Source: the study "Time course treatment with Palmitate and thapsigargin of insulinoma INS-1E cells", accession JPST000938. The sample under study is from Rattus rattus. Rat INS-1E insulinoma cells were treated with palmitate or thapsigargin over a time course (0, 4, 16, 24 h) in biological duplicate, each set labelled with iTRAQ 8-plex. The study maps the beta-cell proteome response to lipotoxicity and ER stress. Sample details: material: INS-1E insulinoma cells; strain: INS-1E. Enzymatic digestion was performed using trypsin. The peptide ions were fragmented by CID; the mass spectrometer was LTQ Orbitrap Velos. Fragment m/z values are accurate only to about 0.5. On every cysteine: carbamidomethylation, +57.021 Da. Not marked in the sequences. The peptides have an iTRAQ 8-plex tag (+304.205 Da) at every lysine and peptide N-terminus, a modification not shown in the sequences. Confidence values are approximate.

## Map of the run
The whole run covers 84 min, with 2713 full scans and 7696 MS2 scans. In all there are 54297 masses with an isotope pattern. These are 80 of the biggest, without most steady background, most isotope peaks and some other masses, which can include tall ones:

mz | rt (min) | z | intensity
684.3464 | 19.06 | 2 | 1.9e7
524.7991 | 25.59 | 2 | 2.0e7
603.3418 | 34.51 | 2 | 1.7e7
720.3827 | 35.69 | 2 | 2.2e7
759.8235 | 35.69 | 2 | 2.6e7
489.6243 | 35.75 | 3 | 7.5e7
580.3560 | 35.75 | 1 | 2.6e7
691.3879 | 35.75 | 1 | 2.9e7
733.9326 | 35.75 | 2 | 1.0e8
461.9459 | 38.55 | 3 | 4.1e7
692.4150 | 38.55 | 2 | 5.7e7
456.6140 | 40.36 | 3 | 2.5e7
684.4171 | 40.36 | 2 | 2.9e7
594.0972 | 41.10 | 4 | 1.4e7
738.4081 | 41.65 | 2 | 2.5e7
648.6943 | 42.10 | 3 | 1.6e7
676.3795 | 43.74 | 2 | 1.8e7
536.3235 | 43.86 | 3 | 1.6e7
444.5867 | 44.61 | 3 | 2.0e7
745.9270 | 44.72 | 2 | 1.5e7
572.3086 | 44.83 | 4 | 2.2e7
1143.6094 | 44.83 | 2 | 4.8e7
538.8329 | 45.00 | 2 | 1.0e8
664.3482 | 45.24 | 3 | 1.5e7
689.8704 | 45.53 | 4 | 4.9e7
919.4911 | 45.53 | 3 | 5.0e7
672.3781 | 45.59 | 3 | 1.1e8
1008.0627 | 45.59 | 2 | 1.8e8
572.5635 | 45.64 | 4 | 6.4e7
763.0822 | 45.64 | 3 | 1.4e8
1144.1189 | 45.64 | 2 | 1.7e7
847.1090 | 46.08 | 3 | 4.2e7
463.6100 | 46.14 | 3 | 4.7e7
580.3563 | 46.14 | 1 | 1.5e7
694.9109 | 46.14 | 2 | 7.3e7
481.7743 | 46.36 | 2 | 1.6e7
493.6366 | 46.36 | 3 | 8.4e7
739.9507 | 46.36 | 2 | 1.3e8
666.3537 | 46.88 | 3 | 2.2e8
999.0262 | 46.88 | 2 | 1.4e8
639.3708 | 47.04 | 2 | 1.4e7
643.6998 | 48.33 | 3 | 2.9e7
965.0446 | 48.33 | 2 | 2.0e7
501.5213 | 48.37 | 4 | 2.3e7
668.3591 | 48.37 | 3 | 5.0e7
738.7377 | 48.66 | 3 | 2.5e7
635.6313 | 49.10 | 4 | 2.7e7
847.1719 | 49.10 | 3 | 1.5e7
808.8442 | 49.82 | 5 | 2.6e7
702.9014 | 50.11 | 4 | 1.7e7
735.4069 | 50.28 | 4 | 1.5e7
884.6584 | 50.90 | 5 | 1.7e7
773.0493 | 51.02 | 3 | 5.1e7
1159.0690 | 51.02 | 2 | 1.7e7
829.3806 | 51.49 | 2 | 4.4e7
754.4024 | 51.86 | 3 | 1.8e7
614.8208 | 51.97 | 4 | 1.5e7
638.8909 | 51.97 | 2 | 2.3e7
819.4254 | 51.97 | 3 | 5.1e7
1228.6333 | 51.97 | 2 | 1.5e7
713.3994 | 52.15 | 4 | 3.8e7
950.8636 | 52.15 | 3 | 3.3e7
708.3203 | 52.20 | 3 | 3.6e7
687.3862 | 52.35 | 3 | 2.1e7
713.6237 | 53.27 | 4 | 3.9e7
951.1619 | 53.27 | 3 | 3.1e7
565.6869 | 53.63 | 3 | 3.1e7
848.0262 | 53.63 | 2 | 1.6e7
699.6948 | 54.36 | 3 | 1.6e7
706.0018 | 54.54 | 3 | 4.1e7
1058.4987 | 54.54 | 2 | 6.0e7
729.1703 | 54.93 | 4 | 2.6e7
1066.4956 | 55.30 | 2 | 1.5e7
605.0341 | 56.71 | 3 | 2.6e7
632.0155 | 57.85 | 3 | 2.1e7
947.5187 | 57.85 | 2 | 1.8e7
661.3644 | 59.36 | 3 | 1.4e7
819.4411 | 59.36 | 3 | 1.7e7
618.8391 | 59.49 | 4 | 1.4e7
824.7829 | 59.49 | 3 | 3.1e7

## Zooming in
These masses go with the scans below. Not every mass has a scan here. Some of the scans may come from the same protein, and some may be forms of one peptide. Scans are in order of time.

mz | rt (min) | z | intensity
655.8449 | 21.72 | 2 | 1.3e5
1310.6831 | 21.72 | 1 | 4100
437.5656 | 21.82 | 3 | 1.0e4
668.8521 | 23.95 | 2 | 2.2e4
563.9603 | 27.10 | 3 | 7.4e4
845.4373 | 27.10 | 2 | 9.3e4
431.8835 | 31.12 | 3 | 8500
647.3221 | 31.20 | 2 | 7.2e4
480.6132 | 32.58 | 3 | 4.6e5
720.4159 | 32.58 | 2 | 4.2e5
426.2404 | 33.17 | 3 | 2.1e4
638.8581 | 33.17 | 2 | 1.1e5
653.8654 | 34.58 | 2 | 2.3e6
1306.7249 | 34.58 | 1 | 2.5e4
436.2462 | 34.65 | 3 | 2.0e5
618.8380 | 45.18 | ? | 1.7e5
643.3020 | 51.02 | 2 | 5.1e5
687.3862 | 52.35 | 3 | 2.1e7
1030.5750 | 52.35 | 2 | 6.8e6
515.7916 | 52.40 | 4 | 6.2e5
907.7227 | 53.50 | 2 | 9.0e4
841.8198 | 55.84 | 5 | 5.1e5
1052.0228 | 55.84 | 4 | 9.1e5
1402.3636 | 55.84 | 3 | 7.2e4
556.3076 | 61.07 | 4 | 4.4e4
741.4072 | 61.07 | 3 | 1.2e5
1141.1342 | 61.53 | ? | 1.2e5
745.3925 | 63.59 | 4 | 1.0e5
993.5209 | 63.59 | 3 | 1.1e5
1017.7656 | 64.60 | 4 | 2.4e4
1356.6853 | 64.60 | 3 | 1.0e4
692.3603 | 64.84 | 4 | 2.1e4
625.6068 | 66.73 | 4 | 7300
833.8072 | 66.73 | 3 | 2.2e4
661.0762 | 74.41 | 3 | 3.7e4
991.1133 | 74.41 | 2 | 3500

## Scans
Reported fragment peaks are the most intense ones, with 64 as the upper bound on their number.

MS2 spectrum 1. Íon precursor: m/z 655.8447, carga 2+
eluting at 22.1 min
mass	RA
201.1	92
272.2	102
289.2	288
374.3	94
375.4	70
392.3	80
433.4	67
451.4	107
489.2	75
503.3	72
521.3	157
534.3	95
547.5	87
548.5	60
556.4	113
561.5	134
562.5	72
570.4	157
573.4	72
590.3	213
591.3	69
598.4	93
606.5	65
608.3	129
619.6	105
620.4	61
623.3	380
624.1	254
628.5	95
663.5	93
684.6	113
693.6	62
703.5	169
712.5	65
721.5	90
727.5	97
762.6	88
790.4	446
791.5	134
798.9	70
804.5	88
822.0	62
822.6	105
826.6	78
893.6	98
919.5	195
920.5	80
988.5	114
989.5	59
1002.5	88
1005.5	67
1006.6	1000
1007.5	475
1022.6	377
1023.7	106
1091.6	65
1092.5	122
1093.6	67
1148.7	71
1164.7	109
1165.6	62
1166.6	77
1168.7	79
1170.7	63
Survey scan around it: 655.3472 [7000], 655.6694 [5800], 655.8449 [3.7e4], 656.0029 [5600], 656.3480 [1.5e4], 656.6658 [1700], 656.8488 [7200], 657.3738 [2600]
Annotation: 790.4 = y7, 1022.6 = b7, 289.2 = y2, 590.3 = y5, 919.5 = y8, 703.5 = y6 or b4-H2O, 521.3 = b2, 791.5 = y7 M+1, 608.3 = b3, 451.4 = y8-H2O²⁺, 1023.7 = b7 M+1, 822.6 = b5, 272.2 = y2-NH3, 893.6 = b6, 721.5 = b4, 804.5 = b5-H2O, 392.3 = b1, 920.5 = y8 M+1, 489.2 = y4, 503.3 = b2-H2O, 573.4 = y5-NH3, 1005.5 = b7-NH3
Rank 1: SESLTAENR (high)

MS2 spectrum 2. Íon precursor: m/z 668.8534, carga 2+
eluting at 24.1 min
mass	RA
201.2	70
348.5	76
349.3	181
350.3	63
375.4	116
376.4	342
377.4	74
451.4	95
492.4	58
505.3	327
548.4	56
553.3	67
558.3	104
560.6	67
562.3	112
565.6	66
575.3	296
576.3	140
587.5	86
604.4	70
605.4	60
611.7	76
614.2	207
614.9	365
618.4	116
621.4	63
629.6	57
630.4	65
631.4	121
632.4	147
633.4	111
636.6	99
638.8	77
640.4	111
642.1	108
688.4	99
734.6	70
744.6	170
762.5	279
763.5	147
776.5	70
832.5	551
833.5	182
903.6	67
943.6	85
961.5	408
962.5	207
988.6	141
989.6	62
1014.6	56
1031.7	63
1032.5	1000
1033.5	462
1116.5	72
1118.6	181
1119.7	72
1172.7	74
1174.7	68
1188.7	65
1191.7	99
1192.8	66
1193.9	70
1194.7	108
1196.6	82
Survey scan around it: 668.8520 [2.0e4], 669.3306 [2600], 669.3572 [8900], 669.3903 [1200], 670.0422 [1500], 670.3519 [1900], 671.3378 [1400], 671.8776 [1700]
Annotation: 832.5 = y8, 961.5 = y9, 376.4 = b1, 505.3 = b2, 575.3 = y5, 762.5 = b5, 962.5 = y9 M+1, 833.5 = y8 M+1, 349.3 = y3, 744.6 = b5-H2O, 763.5 = b5 M+1, 632.4 = b4-NH3, 988.6 = b7, 576.3 = y5 M+1, 631.4 = b4-H2O, 562.3 = b3, 558.3 = y5-NH3, 688.4 = y6, 377.4 = b1 M+1, 734.6 = a5, 621.4 = a4, 350.3 = y3 M+1, 989.6 = b7 M+1
Rank 1: AEGSLPESSR (high)

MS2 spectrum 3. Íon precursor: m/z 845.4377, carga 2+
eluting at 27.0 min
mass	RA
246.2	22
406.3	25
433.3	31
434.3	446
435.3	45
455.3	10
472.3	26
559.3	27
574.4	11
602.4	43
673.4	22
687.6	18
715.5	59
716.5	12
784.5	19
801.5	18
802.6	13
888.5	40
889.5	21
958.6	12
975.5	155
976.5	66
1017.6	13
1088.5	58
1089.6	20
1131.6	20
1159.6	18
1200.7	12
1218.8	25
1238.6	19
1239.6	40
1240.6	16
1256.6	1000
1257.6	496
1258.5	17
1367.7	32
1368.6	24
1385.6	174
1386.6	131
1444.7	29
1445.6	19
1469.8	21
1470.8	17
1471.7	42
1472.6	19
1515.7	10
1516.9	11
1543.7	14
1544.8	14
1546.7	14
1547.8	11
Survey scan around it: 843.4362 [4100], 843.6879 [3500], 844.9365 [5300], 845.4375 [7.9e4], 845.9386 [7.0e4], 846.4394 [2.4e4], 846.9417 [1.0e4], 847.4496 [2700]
Annotation: 1256.6 = y12, 1257.6 = y12 M+1, 434.3 = b1, 975.5 = y9, 976.5 = y9 M+1, 715.5 = b4, 1088.5 = y10, 435.3 = b1 M+1, 602.4 = b3, 888.5 = y8, 1239.6 = y12-NH3, 1444.7 = b11, 559.3 = y5, 472.3 = y4, 1218.8 = b9, 406.3 = a1, 673.4 = y6, 246.2 = y2, 889.5 = b6, 1089.6 = y10 M+1, 1131.6 = b8, 1445.6 = b11 M+1, 1238.6 = y12-H2O, 1240.6 = y12-NH3 M+1, 1017.6 = b7, 716.5 = b4 M+1, 574.4 = a3
Rank 1: EPAISSQNSPEAR (high)

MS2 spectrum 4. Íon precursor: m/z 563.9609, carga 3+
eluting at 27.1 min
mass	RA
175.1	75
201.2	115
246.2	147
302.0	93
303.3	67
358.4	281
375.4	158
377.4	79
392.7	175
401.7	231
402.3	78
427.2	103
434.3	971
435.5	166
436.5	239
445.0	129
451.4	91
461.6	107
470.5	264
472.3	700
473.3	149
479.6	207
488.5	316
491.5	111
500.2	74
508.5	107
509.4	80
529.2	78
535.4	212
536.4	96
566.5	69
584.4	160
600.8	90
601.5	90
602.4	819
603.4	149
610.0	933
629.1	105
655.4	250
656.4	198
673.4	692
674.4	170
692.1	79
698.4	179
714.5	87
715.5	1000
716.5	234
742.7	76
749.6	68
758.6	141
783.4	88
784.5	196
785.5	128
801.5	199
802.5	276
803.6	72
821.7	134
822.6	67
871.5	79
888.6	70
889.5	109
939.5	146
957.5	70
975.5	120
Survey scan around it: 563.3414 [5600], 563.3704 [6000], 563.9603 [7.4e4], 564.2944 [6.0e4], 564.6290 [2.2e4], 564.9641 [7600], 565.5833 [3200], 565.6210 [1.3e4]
Same neutral mass as scan 3, at another charge and at about the same time. Recurring here: scan 3's b3, b4, b6, y2, y4, y6, y8 and y9.
Annotation: 715.5 = b4, 434.3 = b1, 610.0 = b9²⁺, 602.4 = b3, 472.3 = y4, 673.4 = y6, 488.5 = y9²⁺, 802.5 = b5, 655.4 = y6-H2O, 716.5 = b4 M+1, 801.5 = y7, 784.5 = b5-H2O, 674.4 = y6 M+1, 435.5 = b1 M+1, 584.4 = b3-H2O, 375.4 = y3, 603.4 = b3 M+1, 473.3 = y4 M+1, 246.2 = y2, 758.6 = b12²⁺, 445.0 = y8²⁺, 785.5 = b5-H2O M+1, 975.5 = y9, 889.5 = b6, 629.1 = y12²⁺, 783.4 = y7-H2O, 175.1 = y1, 803.6 = b5 M+1, 957.5 = y9-H2O, 888.6 = y8, 566.5 = b8²⁺, 749.6 = b12-H2O²⁺
Rank 1: EPAISSQNSPEAR (high)

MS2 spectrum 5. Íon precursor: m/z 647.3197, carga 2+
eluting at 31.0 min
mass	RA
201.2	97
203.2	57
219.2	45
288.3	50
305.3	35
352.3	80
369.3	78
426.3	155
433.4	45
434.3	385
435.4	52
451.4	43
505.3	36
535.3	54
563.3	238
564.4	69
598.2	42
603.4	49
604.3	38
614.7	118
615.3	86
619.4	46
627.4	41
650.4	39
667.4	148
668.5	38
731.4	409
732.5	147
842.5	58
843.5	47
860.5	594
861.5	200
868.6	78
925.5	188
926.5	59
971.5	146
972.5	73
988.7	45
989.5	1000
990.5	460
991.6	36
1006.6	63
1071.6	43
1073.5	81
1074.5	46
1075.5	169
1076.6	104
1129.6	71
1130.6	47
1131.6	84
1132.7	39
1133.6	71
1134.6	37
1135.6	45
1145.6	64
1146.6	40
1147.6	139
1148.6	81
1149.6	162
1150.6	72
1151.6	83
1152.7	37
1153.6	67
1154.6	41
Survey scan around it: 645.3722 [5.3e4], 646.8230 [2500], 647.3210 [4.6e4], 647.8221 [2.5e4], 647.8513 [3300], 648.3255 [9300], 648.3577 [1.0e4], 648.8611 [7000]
Annotation: 860.5 = y7, 731.4 = y6, 434.3 = b1, 563.3 = b2, 861.5 = y7 M+1, 925.5 = b5, 426.3 = y4, 732.5 = y6 M+1, 352.3 = y3-NH3, 868.6 = b4, 369.3 = y3, 564.4 = b2 M+1, 926.5 = b5 M+1, 842.5 = y7-H2O, 535.3 = a2, 435.4 = b1 M+1, 627.4 = y5-NH3, 650.4 = b3
Rank 1: EESW(+31.99)GPPR (fairly high)

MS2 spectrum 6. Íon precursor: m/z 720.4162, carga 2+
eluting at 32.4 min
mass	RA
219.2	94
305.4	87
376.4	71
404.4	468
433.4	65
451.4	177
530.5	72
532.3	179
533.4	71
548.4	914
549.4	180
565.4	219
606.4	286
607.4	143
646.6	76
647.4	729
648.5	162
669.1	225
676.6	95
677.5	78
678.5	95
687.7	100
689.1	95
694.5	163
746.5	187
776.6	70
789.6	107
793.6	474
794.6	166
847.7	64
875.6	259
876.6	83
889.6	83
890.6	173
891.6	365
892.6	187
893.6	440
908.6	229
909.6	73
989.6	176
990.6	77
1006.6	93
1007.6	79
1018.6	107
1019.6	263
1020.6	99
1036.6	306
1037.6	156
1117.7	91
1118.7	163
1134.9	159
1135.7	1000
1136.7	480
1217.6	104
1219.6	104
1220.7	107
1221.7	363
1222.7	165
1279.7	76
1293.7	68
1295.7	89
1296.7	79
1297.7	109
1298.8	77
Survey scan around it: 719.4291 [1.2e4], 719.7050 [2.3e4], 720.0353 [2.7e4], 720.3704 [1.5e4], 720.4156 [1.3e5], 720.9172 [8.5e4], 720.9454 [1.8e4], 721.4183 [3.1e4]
Annotation: 548.4 = y2-NH3, 647.4 = b3, 793.6 = y4, 404.4 = b1, 891.6 = y5-NH3, 1036.6 = y6, 1019.6 = y6-NH3, 875.6 = b5, 908.6 = y5, 565.4 = y2, 892.6 = y5-NH3 M+1, 746.5 = b4, 549.4 = y2-NH3 M+1, 532.3 = b2, 451.4 = y1, 989.6 = b6, 890.6 = y5-H2O, 794.6 = y4 M+1, 694.5 = y3, 648.5 = b3 M+1, 1037.6 = y6 M+1, 1018.6 = y6-H2O, 1020.6 = y6-NH3 M+1, 876.6 = b5 M+1, 990.6 = b6 M+1, 909.6 = y5 M+1, 376.4 = a1, 533.4 = b2 M+1, 776.6 = y4-NH3, 433.4 = y1-H2O
Rank 1: VQDVENK (high)

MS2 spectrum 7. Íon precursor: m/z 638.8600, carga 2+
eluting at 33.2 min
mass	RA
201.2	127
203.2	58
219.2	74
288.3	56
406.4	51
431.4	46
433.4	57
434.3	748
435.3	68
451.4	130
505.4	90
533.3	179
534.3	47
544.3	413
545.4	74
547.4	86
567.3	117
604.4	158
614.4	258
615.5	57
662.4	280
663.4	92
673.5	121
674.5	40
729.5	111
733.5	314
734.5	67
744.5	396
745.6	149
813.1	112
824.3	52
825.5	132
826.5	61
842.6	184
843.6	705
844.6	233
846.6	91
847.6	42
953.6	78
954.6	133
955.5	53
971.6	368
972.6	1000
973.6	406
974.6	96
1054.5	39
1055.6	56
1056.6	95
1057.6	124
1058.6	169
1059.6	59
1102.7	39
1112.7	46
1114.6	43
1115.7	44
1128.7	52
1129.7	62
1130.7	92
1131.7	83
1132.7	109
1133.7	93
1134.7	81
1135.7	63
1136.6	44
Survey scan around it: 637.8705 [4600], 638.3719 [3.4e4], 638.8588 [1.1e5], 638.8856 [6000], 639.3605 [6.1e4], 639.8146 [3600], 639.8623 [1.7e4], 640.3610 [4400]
Annotation: 434.3 = b1, 843.6 = y7, 544.3 = y4, 744.5 = y6, 733.5 = b4, 844.6 = y7 M+1, 533.3 = b2, 604.4 = b3, 745.6 = y6 M+1, 825.5 = y7-H2O, 673.5 = y5, 846.6 = b5, 505.4 = a2, 545.4 = y4 M+1, 435.3 = b1 M+1, 734.5 = b4 M+1, 406.4 = a1, 534.3 = b2 M+1, 431.4 = y3, 847.6 = b5 M+1, 674.5 = y5 M+1, 1102.7 = b7
Rank 1: EVAELQQR (high)

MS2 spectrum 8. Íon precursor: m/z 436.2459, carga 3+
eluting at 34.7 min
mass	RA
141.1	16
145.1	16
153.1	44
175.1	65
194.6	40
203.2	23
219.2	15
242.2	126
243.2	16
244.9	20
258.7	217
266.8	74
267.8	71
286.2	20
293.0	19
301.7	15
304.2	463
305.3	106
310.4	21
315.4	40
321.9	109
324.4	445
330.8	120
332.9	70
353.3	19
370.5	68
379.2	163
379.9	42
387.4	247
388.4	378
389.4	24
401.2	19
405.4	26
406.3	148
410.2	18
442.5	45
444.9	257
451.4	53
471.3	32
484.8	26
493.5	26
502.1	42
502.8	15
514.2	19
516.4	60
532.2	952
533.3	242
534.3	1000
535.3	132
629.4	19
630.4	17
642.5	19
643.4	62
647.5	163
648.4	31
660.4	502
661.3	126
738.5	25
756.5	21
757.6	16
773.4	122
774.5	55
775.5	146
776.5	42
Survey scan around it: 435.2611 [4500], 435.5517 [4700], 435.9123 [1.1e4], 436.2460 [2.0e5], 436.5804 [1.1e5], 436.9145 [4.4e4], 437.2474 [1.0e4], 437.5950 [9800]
Annotation: 534.3 = b2, 532.2 = y4, 660.4 = y5, 304.2 = y2, 324.4 = b3²⁺, 388.4 = b4²⁺, 444.9 = b5²⁺, 387.4 = y6²⁺, 533.3 = y4 M+1, 647.5 = b3, 406.3 = b1, 775.5 = b4, 535.3 = b2 M+1, 661.3 = y5 M+1, 773.4 = y6, 330.8 = y5²⁺, 321.9 = y5-H2O²⁺, 266.8 = y4²⁺, 175.1 = y1, 643.4 = y5-NH3, 516.4 = b2-H2O, 774.5 = y6 M+1, 451.4 = y7²⁺, 776.5 = b4 M+1, 648.4 = b3 M+1, 493.5 = b6-H2O²⁺
Rank 1: TQLQLDER (high)

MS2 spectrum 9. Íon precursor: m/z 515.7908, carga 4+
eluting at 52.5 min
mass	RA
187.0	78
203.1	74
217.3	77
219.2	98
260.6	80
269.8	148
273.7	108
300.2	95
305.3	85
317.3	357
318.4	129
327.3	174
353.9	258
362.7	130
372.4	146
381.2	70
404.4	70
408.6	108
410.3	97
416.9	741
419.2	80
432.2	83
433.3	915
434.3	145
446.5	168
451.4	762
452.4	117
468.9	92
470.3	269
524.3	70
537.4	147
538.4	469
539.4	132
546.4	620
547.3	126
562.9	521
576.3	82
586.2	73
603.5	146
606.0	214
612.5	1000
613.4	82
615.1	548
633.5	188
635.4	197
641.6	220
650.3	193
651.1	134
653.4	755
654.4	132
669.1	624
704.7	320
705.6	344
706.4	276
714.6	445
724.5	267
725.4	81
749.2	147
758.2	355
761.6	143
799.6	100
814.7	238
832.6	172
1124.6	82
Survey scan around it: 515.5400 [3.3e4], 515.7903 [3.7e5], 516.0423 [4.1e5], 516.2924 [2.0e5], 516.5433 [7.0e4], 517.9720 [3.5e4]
Annotation: 612.5 = b8²⁺, 433.3 = b1, 451.4 = y1, 653.4 = y3, 416.9 = b5²⁺, 669.1 = b9²⁺, 546.4 = b2, 615.1 = y8²⁺, 562.9 = b7²⁺, 538.4 = y2, 714.6 = y10²⁺, 317.3 = b3²⁺, 758.2 = y11²⁺, 704.7 = b10²⁺, 724.5 = y4, 814.7 = y12²⁺, 641.6 = y9-H2O²⁺, 606.0 = y8-H2O²⁺, 635.4 = y3-H2O, 650.3 = y9²⁺, 633.5 = b3, 327.3 = y3²⁺, 832.6 = b5, 269.8 = y2²⁺, 603.5 = b8-H2O²⁺, 539.4 = y2 M+1, 654.4 = y3 M+1, 547.3 = b2 M+1, 452.4 = y1 M+1, 468.9 = y6²⁺, 1124.6 = b7, 725.4 = y4 M+1, 419.2 = y5²⁺, 524.3 = y7-H2O²⁺, 381.2 = b4²⁺
Rank 1: QISQAYEVLADSK (high)

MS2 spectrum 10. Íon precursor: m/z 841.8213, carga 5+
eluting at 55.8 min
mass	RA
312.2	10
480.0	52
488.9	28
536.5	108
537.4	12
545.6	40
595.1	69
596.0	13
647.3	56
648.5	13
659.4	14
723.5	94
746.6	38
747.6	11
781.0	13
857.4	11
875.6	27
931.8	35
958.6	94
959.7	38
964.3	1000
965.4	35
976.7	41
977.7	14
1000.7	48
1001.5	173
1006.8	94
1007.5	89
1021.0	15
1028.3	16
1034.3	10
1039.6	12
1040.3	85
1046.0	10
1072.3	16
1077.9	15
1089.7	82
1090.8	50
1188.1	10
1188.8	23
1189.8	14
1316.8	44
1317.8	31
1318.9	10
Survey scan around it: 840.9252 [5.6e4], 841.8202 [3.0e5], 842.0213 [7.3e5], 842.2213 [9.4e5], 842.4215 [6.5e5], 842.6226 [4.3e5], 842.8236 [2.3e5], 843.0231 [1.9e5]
Annotation: 1001.5 = y19²⁺, 958.6 = b6-H2O, 1006.8 = y28³⁺, 1089.7 = b7, 1090.8 = b7 M+1, 1316.8 = b9, 976.7 = b6, 545.6 = b7²⁺, 746.6 = b4, 931.8 = y26³⁺, 1317.8 = b9 M+1, 488.9 = b6²⁺, 875.6 = b5, 1188.8 = b8, 977.7 = b6 M+1, 747.6 = b4 M+1
Rank 1: TLQVETLVQPPESCTESAAFGDTLHIHYTGSLADGR (fairly high)

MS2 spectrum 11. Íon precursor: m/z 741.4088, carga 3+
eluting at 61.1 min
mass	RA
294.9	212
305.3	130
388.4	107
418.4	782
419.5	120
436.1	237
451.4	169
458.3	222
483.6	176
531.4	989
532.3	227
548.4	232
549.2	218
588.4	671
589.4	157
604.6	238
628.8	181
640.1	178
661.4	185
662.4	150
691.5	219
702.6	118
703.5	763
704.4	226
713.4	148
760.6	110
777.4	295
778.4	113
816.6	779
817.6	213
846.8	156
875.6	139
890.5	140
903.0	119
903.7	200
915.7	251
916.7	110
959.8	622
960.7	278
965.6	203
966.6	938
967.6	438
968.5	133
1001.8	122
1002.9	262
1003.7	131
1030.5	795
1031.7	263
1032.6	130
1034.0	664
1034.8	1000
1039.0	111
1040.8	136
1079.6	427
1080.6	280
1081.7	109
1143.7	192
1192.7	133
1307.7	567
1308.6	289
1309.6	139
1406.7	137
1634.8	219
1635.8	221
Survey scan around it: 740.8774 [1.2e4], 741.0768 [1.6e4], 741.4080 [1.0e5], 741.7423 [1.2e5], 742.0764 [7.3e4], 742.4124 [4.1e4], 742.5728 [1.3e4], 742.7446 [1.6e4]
Annotation: 531.4 = b2 or b6-H2O²⁺, 966.6 = b5, 1030.5 = y6, 418.4 = b1, 816.6 = y4, 703.5 = y3, 588.4 = y2, 1034.0 = b12²⁺, 1307.7 = b8, 967.6 = b5 M+1, 1079.6 = b6, 1308.6 = b8 M+1, 1080.6 = b6 M+1, 1031.7 = y6 M+1, 915.7 = y5, 704.4 = y3 M+1, 458.3 = y9³⁺ or y5²⁺, 1635.8 = b11 M+1, 1634.8 = b11, 691.5 = b3, 817.6 = y4 M+1, 294.9 = y2²⁺, 1143.7 = y7, 628.8 = y8²⁺, 589.4 = y2 M+1, 846.8 = y11²⁺, 1406.7 = b9, 1192.7 = b7, 419.5 = b1 M+1, 903.0 = y12²⁺, 760.6 = b10²⁺, 916.7 = y5 M+1
Rank 1: LICCDILDVLDKH (high)

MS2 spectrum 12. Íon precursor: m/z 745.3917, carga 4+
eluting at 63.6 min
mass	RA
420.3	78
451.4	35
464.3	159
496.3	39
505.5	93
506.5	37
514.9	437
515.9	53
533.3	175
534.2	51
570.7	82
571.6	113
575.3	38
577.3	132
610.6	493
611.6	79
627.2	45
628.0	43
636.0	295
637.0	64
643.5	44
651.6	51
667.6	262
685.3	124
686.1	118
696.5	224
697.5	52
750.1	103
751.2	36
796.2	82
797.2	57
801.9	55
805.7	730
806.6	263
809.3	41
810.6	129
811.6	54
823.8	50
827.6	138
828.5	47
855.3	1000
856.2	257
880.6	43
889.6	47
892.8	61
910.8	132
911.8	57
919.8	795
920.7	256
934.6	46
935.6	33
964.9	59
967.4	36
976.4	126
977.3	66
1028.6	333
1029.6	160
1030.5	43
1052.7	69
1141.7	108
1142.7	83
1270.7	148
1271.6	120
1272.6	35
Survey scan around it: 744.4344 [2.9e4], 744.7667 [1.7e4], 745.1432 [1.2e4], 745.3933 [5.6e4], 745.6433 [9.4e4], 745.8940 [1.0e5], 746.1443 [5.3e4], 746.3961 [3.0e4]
Annotation: 855.3 = y11²⁺, 919.8 = y12²⁺, 805.7 = y10²⁺, 610.6 = y7²⁺, 514.9 = b5²⁺, 1028.6 = b5, 636.0 = b7²⁺, 667.6 = y8²⁺, 696.5 = b3, 533.3 = b2, 1029.6 = b5 M+1, 464.3 = y3, 1270.7 = b7, 577.3 = y4, 910.8 = y12-H2O²⁺, 810.6 = b4, 976.4 = y13²⁺, 1271.6 = b7 M+1, 571.6 = b6²⁺, 1141.7 = b6, 750.1 = b9²⁺, 505.5 = y5²⁺ or a2, 1142.7 = b6 M+1, 570.7 = y11³⁺, 420.3 = b1, 811.6 = b4 M+1, 697.5 = b3 M+1, 534.2 = b2 M+1, 880.6 = b11²⁺
Rank 1: DLYNW(+31.99)LEVEFNPLKLCER (fairly high)

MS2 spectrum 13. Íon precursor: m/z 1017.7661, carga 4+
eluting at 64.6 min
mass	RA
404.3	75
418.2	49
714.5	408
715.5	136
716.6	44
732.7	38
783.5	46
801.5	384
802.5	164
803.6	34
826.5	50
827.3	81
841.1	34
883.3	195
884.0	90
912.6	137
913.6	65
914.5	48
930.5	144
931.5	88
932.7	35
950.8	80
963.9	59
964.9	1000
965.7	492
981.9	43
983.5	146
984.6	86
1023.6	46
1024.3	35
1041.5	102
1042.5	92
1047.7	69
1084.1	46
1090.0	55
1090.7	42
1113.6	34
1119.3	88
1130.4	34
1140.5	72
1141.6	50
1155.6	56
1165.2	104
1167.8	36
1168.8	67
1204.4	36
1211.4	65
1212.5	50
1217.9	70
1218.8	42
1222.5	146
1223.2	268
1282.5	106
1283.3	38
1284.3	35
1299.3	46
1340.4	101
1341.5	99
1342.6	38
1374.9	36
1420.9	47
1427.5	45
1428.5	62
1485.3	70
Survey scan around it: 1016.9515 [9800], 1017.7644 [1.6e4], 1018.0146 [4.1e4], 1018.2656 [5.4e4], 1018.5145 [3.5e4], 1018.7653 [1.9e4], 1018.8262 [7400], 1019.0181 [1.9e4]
Annotation: 964.9 = b14²⁺, 714.5 = y6, 801.5 = y7, 883.3 = b13²⁺, 802.5 = y7 M+1, 983.5 = y9-H2O, 930.5 = y8, 912.6 = b6, 715.5 = y6 M+1, 1282.5 = b19²⁺, 931.5 = y8 M+1, 984.6 = y9-H2O M+1, 404.3 = y3, 783.5 = y7-H2O
Rank 1: LLPGQVLHM(+15.99)VNELYPYM(+15.99)VEFEEVAESPNVTQR (fairly high)

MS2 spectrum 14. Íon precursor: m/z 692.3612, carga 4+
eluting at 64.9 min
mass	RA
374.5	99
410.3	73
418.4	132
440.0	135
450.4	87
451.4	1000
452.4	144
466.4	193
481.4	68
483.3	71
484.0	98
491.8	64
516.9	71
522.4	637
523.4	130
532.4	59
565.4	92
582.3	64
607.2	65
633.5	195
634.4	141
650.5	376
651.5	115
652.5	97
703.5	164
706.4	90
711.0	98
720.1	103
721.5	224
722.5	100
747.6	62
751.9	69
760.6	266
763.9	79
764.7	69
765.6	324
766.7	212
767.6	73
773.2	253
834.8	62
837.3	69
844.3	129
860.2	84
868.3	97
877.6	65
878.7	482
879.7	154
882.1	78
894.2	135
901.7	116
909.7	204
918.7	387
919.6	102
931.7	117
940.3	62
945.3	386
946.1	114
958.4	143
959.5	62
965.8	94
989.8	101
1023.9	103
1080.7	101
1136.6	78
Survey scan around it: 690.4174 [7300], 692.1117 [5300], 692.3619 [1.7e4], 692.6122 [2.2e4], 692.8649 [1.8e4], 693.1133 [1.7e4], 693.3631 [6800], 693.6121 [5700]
Annotation: 451.4 = y1, 522.4 = y2, 878.7 = b5, 918.7 = b12²⁺, 945.3 = y13²⁺, 650.5 = y3, 765.6 = b4, 721.5 = y4, 909.7 = b12-H2O²⁺, 633.5 = y3-NH3, 466.4 = y6²⁺, 703.5 = y4-H2O, 879.7 = b5 M+1, 452.4 = y1 M+1, 418.4 = b1, 523.4 = y2 M+1, 844.3 = y11²⁺, 931.7 = y6, 901.7 = y12²⁺, 651.5 = y3 M+1, 1023.9 = b14²⁺, 1080.7 = b7, 722.5 = y4 M+1, 868.3 = b11²⁺, 965.8 = b6, 565.4 = b2, 763.9 = y10²⁺, 516.9 = y7²⁺, 747.6 = b4-H2O
Rank 1: LFSLLSDCM(+15.99)W(+31.99)ETPIAQAK (fairly high)

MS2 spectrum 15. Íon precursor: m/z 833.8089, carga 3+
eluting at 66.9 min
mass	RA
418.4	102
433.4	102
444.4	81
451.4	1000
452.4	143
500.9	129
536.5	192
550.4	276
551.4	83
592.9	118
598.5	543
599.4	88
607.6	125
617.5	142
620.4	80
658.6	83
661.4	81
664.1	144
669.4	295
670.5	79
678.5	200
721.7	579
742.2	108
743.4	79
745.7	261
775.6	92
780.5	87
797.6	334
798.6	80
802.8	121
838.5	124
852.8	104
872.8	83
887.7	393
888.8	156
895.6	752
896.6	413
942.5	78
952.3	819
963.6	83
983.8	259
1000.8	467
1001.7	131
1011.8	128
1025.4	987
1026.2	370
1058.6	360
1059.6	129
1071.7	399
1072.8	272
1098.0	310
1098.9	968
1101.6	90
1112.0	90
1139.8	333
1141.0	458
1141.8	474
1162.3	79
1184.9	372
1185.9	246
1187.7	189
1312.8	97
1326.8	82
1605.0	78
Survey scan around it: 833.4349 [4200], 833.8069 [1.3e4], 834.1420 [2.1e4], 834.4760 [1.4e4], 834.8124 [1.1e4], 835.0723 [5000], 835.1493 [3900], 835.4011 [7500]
Annotation: 451.4 = y1, 1025.4 = b16²⁺, 895.6 = y5, 721.7 = b11²⁺, 1000.8 = b7, 896.6 = y5 M+1, 1071.7 = b8, 887.7 = b6, 1184.9 = b9, 1058.6 = y6, 550.4 = y2, 1072.8 = b8 M+1, 745.7 = b4, 1185.9 = b9 M+1, 678.5 = y3, 536.5 = b8²⁺, 1187.7 = y7, 888.8 = b6 M+1, 452.4 = y1 M+1, 1001.7 = b7 M+1, 1059.6 = y6 M+1, 838.5 = y4, 592.9 = b9²⁺, 418.4 = b1, 433.4 = y1-H2O, 1312.8 = b10, 658.6 = y8²⁺, 551.4 = y2 M+1, 661.4 = y3-NH3, 1605.0 = b12
Rank 1: LVLDAALALQEYGCQVK (high)

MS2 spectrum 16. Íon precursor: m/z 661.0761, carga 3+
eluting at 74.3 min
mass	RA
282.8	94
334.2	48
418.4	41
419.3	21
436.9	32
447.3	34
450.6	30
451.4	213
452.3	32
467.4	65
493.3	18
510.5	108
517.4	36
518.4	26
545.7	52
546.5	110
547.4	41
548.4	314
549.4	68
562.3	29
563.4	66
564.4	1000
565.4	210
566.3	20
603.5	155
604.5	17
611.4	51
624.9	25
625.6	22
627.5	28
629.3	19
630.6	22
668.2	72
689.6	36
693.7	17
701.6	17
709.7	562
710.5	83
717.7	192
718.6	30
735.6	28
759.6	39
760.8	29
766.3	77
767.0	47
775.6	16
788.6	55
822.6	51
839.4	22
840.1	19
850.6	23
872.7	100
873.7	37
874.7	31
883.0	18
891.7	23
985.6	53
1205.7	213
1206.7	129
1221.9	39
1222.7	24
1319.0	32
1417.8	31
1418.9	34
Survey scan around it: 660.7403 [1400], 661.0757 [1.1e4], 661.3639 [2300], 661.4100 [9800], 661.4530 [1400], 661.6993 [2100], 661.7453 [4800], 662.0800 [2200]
Annotation: 564.4 = y2, 709.7 = b10²⁺, 1205.7 = b8, 451.4 = y1, 565.4 = y2 M+1, 1206.7 = b8 M+1, 510.5 = b6²⁺, 872.7 = b5, 282.8 = y2²⁺, 418.4 = b1, 873.7 = b5 M+1, 517.4 = b2, 1418.9 = b10 M+1, 452.3 = y1 M+1, 1319.0 = b9, 1417.8 = b10, 891.7 = y5, 630.6 = b3
Rank 1: IVLELFADIVP(+15.99)K (fairly high)

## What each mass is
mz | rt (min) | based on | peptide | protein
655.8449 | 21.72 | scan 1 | SESLTAENR | Herc1
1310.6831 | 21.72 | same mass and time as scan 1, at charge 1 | SESLTAENR | Herc1
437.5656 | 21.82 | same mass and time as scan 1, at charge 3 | SESLTAENR | Herc1
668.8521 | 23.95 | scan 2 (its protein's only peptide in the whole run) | AEGSLPESSR | Ace (rests on one peptide)
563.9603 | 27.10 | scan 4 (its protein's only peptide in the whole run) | EPAISSQNSPEAR | Tcea1 (rests on one peptide)
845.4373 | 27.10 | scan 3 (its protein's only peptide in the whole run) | EPAISSQNSPEAR | Tcea1 (rests on one peptide)
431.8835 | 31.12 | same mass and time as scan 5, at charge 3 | EESW(+31.99)GPPR | Eif3a
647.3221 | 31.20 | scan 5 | EESW(+31.99)GPPR | Eif3a
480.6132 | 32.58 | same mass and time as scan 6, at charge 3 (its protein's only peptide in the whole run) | VQDVENK | Ero1a (rests on one peptide)
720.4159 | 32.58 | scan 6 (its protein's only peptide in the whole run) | VQDVENK | Ero1a (rests on one peptide)
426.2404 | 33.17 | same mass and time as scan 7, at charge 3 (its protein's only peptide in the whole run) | EVAELQQR | Hook2 (rests on one peptide)
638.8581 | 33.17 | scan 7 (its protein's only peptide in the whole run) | EVAELQQR | Hook2 (rests on one peptide)
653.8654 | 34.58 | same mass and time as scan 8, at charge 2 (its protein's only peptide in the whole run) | TQLQLDER | Slc25a1 (rests on one peptide)
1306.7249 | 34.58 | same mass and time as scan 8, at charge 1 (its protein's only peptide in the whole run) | TQLQLDER | Slc25a1 (rests on one peptide)
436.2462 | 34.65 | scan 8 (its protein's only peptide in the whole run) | TQLQLDER | Slc25a1 (rests on one peptide)
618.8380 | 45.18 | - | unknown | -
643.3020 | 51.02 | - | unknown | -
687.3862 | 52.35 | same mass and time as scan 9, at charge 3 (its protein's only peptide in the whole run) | QISQAYEVLADSK | Dnaja1 (rests on one peptide)
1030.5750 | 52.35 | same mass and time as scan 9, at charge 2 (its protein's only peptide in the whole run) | QISQAYEVLADSK | Dnaja1 (rests on one peptide)
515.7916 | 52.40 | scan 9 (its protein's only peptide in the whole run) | QISQAYEVLADSK | Dnaja1 (rests on one peptide)
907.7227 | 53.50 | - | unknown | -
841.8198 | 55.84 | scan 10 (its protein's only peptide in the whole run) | TLQVETLVQPPESCTESAAFGDTLHIHYTGSLADGR | Fkbp11 (rests on one peptide)
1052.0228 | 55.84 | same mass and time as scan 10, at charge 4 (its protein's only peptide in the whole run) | TLQVETLVQPPESCTESAAFGDTLHIHYTGSLADGR | Fkbp11 (rests on one peptide)
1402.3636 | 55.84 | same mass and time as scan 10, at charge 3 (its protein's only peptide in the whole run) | TLQVETLVQPPESCTESAAFGDTLHIHYTGSLADGR | Fkbp11 (rests on one peptide)
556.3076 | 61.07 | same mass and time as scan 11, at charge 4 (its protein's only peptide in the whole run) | LICCDILDVLDKH | Ywhae (rests on one peptide)
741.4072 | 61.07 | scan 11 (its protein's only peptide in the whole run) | LICCDILDVLDKH | Ywhae (rests on one peptide)
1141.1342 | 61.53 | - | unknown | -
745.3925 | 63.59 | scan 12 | DLYNW(+31.99)LEVEFNPLKLCER | Eif3a
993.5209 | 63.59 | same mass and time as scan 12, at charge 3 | DLYNW(+31.99)LEVEFNPLKLCER | Eif3a
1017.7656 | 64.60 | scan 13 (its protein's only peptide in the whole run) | LLPGQVLHM(+15.99)VNELYPYM(+15.99)VEFEEVAESPNVTQR | Aptx (rests on one peptide)
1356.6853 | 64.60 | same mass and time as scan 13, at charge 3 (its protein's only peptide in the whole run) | LLPGQVLHM(+15.99)VNELYPYM(+15.99)VEFEEVAESPNVTQR | Aptx (rests on one peptide)
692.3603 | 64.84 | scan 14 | LFSLLSDCM(+15.99)W(+31.99)ETPIAQAK | Herc1
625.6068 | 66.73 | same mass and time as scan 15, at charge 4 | LVLDAALALQEYGCQVK | Alg2
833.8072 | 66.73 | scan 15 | LVLDAALALQEYGCQVK | Alg2
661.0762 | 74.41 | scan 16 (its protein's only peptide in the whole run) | IVLELFADIVP(+15.99)K | Ppid (rests on one peptide)
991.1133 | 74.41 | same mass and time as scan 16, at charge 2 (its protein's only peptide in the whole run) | IVLELFADIVP(+15.99)K | Ppid (rests on one peptide)

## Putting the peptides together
- Scans 1 and 14: 2 peptides of HECT and RLD domain containing E3 ubiquitin protein ligase family member 1 (Herc1, A0A0G2JTT6, Rattus norvegicus). These scans cover residues 1489-1497 and 1982-1999 of its 4869 residues.
- Scans 5 and 12: 2 peptides of Eukaryotic translation initiation factor 3 subunit A (Eif3a, Q1JU68, Rattus norvegicus). These scans cover residues 389-406 and 1157-1164 of its 1354 residues.